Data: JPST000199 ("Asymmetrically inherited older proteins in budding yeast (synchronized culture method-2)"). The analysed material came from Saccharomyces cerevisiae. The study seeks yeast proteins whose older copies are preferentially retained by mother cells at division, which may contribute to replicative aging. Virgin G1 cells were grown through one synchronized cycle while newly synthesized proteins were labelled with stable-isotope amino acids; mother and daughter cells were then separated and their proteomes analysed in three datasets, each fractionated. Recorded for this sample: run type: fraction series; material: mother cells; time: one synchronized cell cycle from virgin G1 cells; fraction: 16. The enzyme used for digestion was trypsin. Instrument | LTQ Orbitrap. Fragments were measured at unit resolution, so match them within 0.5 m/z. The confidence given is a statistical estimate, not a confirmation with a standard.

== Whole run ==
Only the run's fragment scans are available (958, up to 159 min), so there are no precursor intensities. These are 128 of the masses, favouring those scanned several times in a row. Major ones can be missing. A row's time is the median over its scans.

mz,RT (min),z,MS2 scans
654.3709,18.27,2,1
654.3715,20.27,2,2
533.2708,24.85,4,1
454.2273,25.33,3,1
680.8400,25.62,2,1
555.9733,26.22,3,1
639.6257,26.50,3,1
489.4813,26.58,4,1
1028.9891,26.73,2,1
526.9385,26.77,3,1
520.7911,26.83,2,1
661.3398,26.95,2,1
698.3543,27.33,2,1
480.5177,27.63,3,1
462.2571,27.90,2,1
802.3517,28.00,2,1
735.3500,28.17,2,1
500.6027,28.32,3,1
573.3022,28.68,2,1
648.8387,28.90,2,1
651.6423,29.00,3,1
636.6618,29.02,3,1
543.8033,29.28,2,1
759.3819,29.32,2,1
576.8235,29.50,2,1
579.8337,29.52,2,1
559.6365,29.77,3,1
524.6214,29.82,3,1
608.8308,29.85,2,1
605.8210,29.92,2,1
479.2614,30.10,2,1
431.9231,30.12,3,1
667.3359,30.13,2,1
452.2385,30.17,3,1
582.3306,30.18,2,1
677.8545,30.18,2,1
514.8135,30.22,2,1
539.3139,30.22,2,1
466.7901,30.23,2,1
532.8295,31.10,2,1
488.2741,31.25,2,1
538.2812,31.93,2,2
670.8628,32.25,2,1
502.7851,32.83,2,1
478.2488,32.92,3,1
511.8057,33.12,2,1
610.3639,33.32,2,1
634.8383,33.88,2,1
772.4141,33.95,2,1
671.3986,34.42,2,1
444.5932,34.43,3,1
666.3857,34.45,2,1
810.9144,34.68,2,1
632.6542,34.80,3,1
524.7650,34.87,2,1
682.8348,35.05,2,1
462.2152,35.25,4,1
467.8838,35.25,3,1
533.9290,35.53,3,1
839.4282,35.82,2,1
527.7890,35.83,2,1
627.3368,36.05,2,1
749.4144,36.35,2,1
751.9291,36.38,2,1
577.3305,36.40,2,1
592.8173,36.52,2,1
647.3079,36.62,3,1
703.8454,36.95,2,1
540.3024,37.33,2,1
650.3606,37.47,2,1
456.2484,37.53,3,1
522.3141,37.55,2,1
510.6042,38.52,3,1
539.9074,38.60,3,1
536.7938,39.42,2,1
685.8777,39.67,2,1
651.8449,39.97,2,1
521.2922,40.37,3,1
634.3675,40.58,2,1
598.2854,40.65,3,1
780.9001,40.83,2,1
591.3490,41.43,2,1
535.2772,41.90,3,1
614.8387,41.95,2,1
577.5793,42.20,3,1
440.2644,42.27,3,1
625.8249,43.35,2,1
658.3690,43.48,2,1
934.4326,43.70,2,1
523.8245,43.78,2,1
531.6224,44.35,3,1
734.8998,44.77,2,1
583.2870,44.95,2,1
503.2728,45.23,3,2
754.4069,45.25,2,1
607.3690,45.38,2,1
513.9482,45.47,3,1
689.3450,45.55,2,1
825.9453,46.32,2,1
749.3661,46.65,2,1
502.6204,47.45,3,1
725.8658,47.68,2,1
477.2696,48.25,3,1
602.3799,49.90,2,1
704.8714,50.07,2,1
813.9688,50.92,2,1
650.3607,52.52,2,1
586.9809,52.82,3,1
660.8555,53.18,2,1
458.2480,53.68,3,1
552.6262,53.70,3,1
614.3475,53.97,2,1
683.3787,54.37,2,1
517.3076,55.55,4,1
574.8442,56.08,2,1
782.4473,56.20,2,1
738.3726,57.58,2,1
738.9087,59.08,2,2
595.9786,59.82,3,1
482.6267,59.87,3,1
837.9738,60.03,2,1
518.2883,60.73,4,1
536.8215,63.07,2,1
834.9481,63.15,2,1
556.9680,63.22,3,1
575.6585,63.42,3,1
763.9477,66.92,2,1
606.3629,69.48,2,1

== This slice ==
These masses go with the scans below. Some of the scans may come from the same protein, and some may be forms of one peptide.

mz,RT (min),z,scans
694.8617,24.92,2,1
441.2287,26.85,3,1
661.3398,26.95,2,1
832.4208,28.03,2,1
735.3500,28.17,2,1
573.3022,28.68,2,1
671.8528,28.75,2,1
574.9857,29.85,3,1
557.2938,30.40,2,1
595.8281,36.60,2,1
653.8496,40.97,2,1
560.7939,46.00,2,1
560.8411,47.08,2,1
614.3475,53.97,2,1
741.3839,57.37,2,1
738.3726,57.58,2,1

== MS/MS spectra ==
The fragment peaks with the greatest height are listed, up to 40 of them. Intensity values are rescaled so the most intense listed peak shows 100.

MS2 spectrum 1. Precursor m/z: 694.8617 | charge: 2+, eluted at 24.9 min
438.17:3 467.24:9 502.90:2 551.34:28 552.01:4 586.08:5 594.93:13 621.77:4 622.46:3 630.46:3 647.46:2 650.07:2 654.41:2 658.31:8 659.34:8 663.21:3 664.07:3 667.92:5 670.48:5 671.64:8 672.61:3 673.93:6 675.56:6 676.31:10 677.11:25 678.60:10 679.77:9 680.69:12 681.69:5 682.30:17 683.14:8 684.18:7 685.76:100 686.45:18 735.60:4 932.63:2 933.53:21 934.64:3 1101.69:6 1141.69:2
Labelled peaks: y6 (678.60) | y7 (735.60) | y9 (933.53) | y9^2 (467.24) | y11 (1101.69) | y11^2 (551.34) | y12^2 (594.93) | y13^2 (630.46) | b7 (654.41) | b5-18 (438.17) | precursor-18^2 (685.76) | y9 M+1 (934.64)
What it could be:
#1 EASPAPTGSHSLTK(+6.02), 0.99
Protein: Ribonucleoside-diphosphate reductase large chain 1 (RNR1, P21524)

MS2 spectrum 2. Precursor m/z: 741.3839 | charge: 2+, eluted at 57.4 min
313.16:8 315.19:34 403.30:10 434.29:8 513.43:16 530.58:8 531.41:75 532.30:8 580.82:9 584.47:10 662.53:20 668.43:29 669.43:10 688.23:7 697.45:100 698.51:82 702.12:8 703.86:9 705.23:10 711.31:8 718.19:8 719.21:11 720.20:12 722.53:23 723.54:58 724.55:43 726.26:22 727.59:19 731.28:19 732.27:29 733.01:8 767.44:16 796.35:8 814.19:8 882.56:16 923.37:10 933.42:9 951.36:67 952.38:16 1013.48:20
Labelled peaks: y4 (434.29) | y5 (531.41) | y6 (668.43) | y7 (767.44) | y8 (882.56) | y9 (1013.48) | y10^2 (580.82) | y11^2 (662.53) | b7 (814.19) | b8 (951.36) | y5-18 (513.43) | b7-18 (796.35) | b8-18 (933.42) | a8 (923.37) | precursor-18^2 (732.27) | y5 M+1 (532.30) | y6 M+1 (669.43) | b8 M+1 (952.38)
What it could be:
#1 GTYFMDVHPPLAK(+6.02), 0.99
Protein: Dolichyl-phosphate-mannose--protein mannosyltransferase 1 (PMT1, P33775)

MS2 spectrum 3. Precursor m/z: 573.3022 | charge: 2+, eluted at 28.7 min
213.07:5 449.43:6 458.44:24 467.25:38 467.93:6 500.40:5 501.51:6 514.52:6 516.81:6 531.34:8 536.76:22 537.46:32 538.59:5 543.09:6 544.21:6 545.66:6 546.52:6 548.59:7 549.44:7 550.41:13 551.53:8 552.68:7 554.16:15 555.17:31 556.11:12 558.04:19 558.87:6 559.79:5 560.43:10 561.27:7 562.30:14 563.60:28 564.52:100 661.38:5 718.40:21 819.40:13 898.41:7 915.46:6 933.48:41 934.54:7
Labelled peaks: y4 (514.52) | y5 (661.38) | y6 (718.40) | y7 (819.40) | y8 (933.48) | y9^2 (516.81) | b2 (213.07) | b8 (898.41) | y8-18 (915.46) | y8-18^2 (458.44) | y8^2 or b5-18 (467.25) | precursor-18^2 (564.52) | y8 M+1 (934.54)
What it could be:
#1 LVNTGFEHTK, 0.99
Protein: Biotin--protein ligase (BPL1, P48445)

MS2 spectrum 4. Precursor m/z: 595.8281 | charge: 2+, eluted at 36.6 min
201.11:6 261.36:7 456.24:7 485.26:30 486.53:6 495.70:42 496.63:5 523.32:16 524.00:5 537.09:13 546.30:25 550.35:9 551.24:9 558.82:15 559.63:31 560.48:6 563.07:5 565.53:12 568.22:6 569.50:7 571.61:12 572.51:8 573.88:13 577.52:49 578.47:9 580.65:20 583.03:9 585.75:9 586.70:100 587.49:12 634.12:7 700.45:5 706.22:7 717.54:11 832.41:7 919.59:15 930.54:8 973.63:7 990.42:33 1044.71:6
Labelled peaks: y6 (717.54) | y7 (832.41) | y8 (919.59) | y9 (990.42) | y9^2 (495.70) | y10^2 (546.30) | b2 (201.11) | y9-17 (973.63) | b5-18 (456.24) | b6-18 (569.50) | precursor-18^2 (586.70)
What it could be:
#1 VTASDILSHNK(+6.02), 0.99
Protein: Sterol regulatory element-binding protein ECM22 (ECM22, Q05958)

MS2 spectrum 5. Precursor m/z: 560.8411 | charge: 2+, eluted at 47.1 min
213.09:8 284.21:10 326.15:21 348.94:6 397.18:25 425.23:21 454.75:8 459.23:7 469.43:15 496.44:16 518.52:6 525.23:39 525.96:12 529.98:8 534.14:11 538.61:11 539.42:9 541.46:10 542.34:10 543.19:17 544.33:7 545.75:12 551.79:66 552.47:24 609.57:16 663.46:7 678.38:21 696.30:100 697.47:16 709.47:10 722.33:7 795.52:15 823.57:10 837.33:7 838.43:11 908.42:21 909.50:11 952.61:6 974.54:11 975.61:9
Labelled peaks: y3 (397.18) | y4 (496.44) | y5 (609.57) | y6 (722.33) | y7 (823.57) | y8 (952.61) | y9^2 (525.23) | b9 (974.54) | precursor-18^2 (551.79)
What it could be:
#1 APETLLVHLK, 0.98
Protein: Ubiquitin carboxyl-terminal hydrolase 10 (UBP10, P53874)

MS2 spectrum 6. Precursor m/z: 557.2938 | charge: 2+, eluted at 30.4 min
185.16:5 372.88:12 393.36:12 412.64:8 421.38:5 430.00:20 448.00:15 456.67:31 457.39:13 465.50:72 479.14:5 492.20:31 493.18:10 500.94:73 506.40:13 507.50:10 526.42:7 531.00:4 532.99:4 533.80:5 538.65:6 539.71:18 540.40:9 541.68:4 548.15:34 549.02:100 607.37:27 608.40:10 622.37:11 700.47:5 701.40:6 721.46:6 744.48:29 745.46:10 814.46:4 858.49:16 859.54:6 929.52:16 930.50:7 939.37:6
Labelled peaks: y3 (393.36) | y4 (492.20) | y5 (607.37) | y6 (744.48) | y6^2 (372.88) | y7 (858.49) | y7^2 (430.00) | y8 (929.52) | y8^2 (465.50) | y9^2 (500.94) | b2 (185.16) | b6 (622.37) | b7 (721.46) | precursor-18^2 (548.15) | y4 M+1 (493.18) | y5 M+1 (608.40) | y6 M+1 (745.46) | y7 M+1 (859.54) | y8 M+1 (930.50)
What it could be:
#1 IAANHDVFAR, 0.99
Protein: E4 ubiquitin-protein ligase UFD2 (UFD2, P54860)

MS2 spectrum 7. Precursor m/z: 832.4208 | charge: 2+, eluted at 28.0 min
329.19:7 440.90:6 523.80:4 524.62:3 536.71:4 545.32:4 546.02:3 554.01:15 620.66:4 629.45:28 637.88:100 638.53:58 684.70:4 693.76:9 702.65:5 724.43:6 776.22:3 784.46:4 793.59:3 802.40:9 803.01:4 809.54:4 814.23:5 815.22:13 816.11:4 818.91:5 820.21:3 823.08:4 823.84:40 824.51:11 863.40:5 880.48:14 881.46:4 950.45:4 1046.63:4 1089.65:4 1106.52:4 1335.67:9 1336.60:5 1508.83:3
Labelled peaks: y3 (329.19) | y7 (793.59) | y8 (880.48) | y8^2 (440.90) | y10 (1106.52) | y10^2 (554.01) | y12^2 (637.88) | b7 (784.46) | b12 (1335.67) | y8-17 (863.40) | y10-17 (1089.65) | y13-18^2 or y13-17^2 (693.76) | precursor-18^2 (823.84) | y8 M+1 (881.46) | b12 M+1 (1336.60)
What it could be:
#1 IFEPAPESHNGRPGR, 0.99
Protein: Pre-mRNA-splicing factor ATP-dependent RNA helicase PRP43 (PRP43, P53131)

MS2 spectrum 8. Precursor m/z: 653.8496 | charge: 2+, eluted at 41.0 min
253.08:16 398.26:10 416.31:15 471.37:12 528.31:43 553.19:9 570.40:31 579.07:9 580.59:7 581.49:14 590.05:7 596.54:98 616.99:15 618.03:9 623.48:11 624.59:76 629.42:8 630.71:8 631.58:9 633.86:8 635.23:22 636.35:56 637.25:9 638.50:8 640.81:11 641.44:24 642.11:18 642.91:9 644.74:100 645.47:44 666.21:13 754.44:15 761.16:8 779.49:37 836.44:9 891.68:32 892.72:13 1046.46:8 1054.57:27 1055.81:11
Labelled peaks: y4 (471.37) | y5 (528.31) | y6 (641.44) | y7 (754.44) | y8 (891.68) | y9 (1054.57) | y10^2 (596.54) | b2 (253.08) | b3 (416.31) | b4 (553.19) | b5 (666.21) | b6 (779.49) | b7 (836.44) | b9 (1046.46) | b3-18 (398.26) | b6-18 (761.16) | precursor-18^2 (644.74) | y8 M+1 (892.72)
What it could be:
#1 DHYHLIGPLNK, 0.99
Protein: Glycogen [starch] synthase isoform 2 (GSY2, P27472)

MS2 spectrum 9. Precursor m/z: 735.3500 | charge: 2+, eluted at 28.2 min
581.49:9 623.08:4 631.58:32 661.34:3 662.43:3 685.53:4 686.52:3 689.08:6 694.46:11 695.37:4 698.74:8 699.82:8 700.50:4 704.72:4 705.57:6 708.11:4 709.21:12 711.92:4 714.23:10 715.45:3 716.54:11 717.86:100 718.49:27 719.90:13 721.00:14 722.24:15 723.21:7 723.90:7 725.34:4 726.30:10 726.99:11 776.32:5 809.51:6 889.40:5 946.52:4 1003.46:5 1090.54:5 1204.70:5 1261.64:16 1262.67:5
Labelled peaks: y5 (581.49) | y6 (694.46) | y7 (809.51) | y8 (946.52) | y9 (1003.46) | y10 (1090.54) | y11 (1204.70) | y12 (1261.64) | y12^2 (631.58) | y13^2 (699.82) | b7 (661.34) | b8 (776.32) | b9 (889.40) | precursor-18^2 (726.30) | y6 M+1 (695.37) | y12 M+1 (1262.67)
What it could be:
#1 AHGNSGHDITTFGR, 0.99
Protein: GPI transamidase component GAA1 (GAA1, P39012)

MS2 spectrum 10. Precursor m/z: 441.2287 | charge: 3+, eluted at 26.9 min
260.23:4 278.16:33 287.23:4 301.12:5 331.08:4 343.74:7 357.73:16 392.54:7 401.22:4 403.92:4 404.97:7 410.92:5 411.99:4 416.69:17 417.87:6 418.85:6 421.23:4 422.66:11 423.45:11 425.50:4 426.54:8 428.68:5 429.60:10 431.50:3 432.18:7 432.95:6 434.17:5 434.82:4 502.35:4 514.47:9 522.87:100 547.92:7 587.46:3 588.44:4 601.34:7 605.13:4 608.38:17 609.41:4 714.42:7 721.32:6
Labelled peaks: y2 (278.16) | y6 (608.38) | y7 (721.32) | y8^2 (410.92) | y10^2 (547.92) | b4 (502.35) | b5 (601.34) | b6 (714.42) | b6^2 (357.73) | b7^2 (401.22) | b10^2 (522.87) | b11^2 (588.44) | y4-18 (432.18) | y6 M+1 (609.41)
What it could be:
#1 INHHVISAGDMK, 0.99
Protein: Uncharacterized protein YMR209C (YMR209C, Q03648)

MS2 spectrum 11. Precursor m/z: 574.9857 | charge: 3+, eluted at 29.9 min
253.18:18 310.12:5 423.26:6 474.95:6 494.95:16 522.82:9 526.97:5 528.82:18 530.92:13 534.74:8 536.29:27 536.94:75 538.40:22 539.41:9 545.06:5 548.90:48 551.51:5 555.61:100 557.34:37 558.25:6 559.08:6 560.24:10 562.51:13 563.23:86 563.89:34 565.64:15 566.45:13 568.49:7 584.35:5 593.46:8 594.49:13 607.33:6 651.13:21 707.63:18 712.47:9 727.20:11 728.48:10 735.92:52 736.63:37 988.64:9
Labelled peaks: y4 (538.40) | y8 (988.64) | y8^2 (494.95) | y9^2 (559.08) | y10^2 (594.49) | y11^2 (651.13) | y12^2 (707.63) | y13^2 (735.92) | y14^3 (536.94) | b2 (253.18) | b3 (310.12) | b4 (423.26) | b5 (536.29) | b6 (607.33) | b11^2 (593.46) | y13-18^2 (727.20) | b10-18^2 (526.97) | b11-18^2 (584.35) | y4 M+1 (539.41)
What it could be:
#1 DHGLLAKPTHDHIIR, 0.99
Protein: Ornithine aminotransferase (CAR2, P07991)

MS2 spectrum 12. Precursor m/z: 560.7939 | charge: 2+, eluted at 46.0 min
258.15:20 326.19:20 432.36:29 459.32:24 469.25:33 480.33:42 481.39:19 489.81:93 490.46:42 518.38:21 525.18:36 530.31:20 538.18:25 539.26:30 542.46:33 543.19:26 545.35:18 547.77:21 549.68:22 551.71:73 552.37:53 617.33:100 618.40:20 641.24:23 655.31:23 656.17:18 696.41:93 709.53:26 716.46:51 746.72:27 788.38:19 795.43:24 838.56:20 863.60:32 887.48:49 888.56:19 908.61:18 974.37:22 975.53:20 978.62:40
Labelled peaks: y4 (480.33) | y5 (617.33) | y6 (716.46) | y7 (863.60) | y7^2 (432.36) | y8 (978.62) | y8^2 (489.81) | y9^2 (525.18) | b3 (258.15) | b6 (641.24) | b7 (788.38) | b8 (887.48) | b9 (974.37) | precursor-18^2 (551.71) | y5 M+1 (618.40) | b8 M+1 (888.56)
What it could be:
#1 AADFVHFVSK, 0.99
Protein: Mitofusin FZO1 (FZO1, P38297)

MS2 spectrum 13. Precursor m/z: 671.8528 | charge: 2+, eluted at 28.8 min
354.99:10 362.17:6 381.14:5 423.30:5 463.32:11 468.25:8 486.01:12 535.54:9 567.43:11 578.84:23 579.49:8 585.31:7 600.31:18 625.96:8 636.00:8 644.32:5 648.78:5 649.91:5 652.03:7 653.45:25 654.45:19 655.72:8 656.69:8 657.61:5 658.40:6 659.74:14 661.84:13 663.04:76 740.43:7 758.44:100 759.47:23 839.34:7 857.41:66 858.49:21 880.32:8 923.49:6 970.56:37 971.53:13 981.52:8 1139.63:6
Labelled peaks: y4 (362.17) | y5 (463.32) | y6 (600.31) | y8 (758.44) | y9 (857.41) | y10 (970.56) | y10^2 (486.01) | y11^2 (535.54) | y12^2 (578.84) | b6 (585.31) | b9 (880.32) | b10 (981.52) | y8-18 (740.43) | y9-18 (839.34) | b5-18 (468.25) | b6-18 (567.43) | a7 (644.32) | precursor-18^2 (663.04) | y8 M+1 (759.47) | y9 M+1 (858.49) | y10 M+1 (971.53)
What it could be:
#1 GESVLVSAHTSAGK, 0.99
Protein: ATP-dependent RNA helicase DOB1 (MTR4, P47047)

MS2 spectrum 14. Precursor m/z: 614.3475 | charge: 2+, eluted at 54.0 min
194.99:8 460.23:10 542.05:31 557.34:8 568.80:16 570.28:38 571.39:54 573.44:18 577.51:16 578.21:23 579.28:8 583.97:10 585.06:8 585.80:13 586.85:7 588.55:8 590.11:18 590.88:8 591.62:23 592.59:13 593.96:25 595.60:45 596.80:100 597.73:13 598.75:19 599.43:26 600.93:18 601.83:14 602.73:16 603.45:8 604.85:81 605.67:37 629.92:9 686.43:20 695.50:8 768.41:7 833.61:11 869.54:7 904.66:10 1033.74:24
Labelled peaks: y4 (460.23) | y5 (573.44) | y6 (686.43) | y7 (833.61) | y8 (904.66) | y9 (1033.74) | y10^2 (585.80) | b2 (194.99) | b5 (542.05) | b7 (768.41) | b8 (869.54) | precursor-18^2 (604.85)
What it could be:
#1 GHEAFIITAIR, 0.99
Protein: Protein TBF1 (TBF1, Q02457)

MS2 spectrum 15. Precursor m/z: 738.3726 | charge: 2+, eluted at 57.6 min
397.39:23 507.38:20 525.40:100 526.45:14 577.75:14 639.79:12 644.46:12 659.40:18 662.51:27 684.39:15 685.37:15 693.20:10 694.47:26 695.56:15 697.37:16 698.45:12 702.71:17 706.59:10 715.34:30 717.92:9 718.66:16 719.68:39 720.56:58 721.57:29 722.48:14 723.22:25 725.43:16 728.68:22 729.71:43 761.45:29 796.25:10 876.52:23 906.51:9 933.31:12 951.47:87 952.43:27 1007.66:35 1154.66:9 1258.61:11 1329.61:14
Against scan 2, the neutral mass is about 6.02 Da lighter. The peaks in common include that scan's b8. Shifted by that mass: that scan's y5 to 525.40, y6 to 662.51, y7 to 761.45, y8 to 876.52, y9 to 1007.66.
Labelled peaks: y5 (525.40) | y6 (662.51) | y7 (761.45) | y8 (876.52) | y9 (1007.66) | y10 (1154.66) | y11^2 (659.40) | b6 (715.34) | b8 (951.47) | b11 (1258.61) | b12 (1329.61) | y5-18 (507.38) | y6-18 (644.46) | b6-18 (697.37) | precursor-18^2 (729.71) | y5 M+1 (526.45) | b8 M+1 (952.43)
What it could be:
#1 GTYFMDVHPPLAK, 0.99
Protein: Dolichyl-phosphate-mannose--protein mannosyltransferase 1 (PMT1, P33775)

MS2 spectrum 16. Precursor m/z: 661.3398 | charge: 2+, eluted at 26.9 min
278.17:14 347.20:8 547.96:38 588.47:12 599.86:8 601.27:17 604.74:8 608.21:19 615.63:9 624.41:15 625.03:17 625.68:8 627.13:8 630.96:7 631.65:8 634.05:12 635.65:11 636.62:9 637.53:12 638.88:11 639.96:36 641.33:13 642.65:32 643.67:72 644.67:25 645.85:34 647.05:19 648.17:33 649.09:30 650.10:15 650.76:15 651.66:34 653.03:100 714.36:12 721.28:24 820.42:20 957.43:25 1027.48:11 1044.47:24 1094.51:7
Same neutral mass as scan 10, at another charge and at about the same time. Recurring here: scan 10's b5, b6, b11^2, y2, y6, y7 and y10^2.
Labelled peaks: y2 (278.17) | y6 (608.21) | y7 (721.28) | y8 (820.42) | y9 (957.43) | y10 (1094.51) | y10^2 (547.96) | y11^2 (604.74) | b5 (601.27) | b6 (714.36) | b10 (1044.47) | b11^2 (588.47) | b3-18 (347.20) | b10-17 (1027.48)
What it could be:
#1 INHHVISAGDMK, 0.99
Protein: Uncharacterized protein YMR209C (YMR209C, Q03648)

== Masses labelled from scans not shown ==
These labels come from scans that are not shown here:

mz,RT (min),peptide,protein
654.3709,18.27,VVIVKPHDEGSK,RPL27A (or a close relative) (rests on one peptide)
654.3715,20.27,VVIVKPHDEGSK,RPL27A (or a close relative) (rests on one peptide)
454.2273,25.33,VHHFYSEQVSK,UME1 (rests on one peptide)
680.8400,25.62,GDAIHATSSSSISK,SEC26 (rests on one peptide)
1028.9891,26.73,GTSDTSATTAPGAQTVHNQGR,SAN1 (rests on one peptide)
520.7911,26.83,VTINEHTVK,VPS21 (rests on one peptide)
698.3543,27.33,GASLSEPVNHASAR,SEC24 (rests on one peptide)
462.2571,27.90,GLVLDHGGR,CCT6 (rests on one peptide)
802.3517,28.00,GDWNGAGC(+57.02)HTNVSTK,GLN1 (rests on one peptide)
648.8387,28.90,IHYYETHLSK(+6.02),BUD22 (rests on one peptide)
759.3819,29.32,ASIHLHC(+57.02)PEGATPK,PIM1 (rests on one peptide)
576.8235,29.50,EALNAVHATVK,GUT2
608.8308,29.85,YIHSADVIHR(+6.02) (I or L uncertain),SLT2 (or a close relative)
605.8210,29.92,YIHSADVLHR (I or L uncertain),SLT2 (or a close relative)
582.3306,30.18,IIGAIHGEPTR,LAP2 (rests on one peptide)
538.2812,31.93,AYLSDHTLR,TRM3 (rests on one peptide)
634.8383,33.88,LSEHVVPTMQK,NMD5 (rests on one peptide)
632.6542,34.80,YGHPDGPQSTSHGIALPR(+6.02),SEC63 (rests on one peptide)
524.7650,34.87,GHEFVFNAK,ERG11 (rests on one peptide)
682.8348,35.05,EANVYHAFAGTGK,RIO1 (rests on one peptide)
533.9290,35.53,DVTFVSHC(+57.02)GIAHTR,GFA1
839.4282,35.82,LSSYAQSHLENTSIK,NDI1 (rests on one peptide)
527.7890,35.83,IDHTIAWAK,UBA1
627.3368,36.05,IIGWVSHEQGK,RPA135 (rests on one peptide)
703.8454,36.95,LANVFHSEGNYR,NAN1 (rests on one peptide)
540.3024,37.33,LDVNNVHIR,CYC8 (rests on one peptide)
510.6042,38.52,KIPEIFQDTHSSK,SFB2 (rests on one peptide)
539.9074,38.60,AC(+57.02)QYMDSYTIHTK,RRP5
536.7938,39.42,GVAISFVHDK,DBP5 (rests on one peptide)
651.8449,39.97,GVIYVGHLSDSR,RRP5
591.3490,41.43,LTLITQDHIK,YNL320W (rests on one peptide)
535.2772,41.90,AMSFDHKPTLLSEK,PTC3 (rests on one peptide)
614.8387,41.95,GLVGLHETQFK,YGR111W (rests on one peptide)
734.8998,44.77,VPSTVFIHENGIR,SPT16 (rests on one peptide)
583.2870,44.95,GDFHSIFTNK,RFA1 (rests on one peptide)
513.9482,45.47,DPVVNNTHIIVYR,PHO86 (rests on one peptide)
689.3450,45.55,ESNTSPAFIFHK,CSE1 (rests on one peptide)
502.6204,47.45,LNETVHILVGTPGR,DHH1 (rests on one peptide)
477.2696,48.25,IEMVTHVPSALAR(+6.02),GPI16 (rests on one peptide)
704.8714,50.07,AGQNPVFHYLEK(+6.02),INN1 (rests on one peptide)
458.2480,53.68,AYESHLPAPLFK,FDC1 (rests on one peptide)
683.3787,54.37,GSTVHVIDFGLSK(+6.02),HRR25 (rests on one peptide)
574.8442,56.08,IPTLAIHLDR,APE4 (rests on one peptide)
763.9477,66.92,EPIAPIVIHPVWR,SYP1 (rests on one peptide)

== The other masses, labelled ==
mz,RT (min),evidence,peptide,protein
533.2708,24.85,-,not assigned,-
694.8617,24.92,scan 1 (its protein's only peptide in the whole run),EASPAPTGSHSLTK(+6.02),RNR1 (rests on one peptide)
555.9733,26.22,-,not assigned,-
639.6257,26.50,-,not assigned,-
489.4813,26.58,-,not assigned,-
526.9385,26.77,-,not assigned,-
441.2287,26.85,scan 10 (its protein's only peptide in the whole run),INHHVISAGDMK,YMR209C (rests on one peptide)
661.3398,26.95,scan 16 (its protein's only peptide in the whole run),INHHVISAGDMK,YMR209C (rests on one peptide)
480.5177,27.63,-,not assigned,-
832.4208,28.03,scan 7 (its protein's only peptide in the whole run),IFEPAPESHNGRPGR,PRP43 (rests on one peptide)
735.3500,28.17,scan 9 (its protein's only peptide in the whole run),AHGNSGHDITTFGR,GAA1 (rests on one peptide)
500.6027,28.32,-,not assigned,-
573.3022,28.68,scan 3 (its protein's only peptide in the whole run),LVNTGFEHTK,BPL1 (rests on one peptide)
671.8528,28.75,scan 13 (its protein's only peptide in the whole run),GESVLVSAHTSAGK,MTR4 (rests on one peptide)
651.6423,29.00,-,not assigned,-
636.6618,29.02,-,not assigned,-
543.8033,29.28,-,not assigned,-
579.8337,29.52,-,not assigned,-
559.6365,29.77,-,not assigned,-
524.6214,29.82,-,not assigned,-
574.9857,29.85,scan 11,DHGLLAKPTHDHIIR,CAR2
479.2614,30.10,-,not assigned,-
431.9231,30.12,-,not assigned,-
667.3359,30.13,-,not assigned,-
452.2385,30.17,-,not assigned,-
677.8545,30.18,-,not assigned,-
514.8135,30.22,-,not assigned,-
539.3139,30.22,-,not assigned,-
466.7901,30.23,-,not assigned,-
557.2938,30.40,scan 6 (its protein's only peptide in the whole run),IAANHDVFAR,UFD2 (rests on one peptide)
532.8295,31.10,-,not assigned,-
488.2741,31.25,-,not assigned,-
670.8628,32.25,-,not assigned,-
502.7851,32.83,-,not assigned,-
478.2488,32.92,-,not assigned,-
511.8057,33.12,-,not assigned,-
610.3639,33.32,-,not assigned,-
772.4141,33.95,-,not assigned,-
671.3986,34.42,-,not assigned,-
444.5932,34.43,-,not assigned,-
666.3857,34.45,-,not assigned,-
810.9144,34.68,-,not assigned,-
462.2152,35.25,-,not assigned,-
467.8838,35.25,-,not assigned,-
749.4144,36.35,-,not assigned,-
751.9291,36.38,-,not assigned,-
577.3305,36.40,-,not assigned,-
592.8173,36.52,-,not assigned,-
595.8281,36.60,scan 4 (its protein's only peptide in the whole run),VTASDILSHNK(+6.02),ECM22 (rests on one peptide)
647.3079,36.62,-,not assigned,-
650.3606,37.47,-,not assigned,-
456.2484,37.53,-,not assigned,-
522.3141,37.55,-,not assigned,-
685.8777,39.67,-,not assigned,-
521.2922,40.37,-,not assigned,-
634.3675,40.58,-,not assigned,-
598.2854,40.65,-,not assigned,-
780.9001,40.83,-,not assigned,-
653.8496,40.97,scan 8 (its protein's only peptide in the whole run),DHYHLIGPLNK,GSY2 (rests on one peptide)
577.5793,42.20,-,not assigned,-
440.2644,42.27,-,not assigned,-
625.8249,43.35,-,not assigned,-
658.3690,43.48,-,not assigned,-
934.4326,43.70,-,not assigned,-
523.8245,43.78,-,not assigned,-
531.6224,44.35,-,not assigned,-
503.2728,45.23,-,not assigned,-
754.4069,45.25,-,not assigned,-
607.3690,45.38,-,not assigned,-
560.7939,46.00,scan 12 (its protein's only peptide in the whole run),AADFVHFVSK,FZO1 (rests on one peptide)
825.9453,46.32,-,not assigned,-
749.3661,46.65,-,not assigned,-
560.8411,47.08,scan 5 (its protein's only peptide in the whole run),APETLLVHLK,UBP10 (rests on one peptide)
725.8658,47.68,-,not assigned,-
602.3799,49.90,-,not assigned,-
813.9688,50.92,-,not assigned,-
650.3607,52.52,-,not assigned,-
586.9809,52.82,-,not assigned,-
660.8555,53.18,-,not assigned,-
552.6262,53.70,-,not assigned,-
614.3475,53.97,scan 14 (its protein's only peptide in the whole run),GHEAFIITAIR,TBF1 (rests on one peptide)
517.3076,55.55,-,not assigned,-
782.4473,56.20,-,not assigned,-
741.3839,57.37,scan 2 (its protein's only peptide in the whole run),GTYFMDVHPPLAK(+6.02),PMT1 (rests on one peptide)
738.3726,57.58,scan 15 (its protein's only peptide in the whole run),GTYFMDVHPPLAK,PMT1 (rests on one peptide)
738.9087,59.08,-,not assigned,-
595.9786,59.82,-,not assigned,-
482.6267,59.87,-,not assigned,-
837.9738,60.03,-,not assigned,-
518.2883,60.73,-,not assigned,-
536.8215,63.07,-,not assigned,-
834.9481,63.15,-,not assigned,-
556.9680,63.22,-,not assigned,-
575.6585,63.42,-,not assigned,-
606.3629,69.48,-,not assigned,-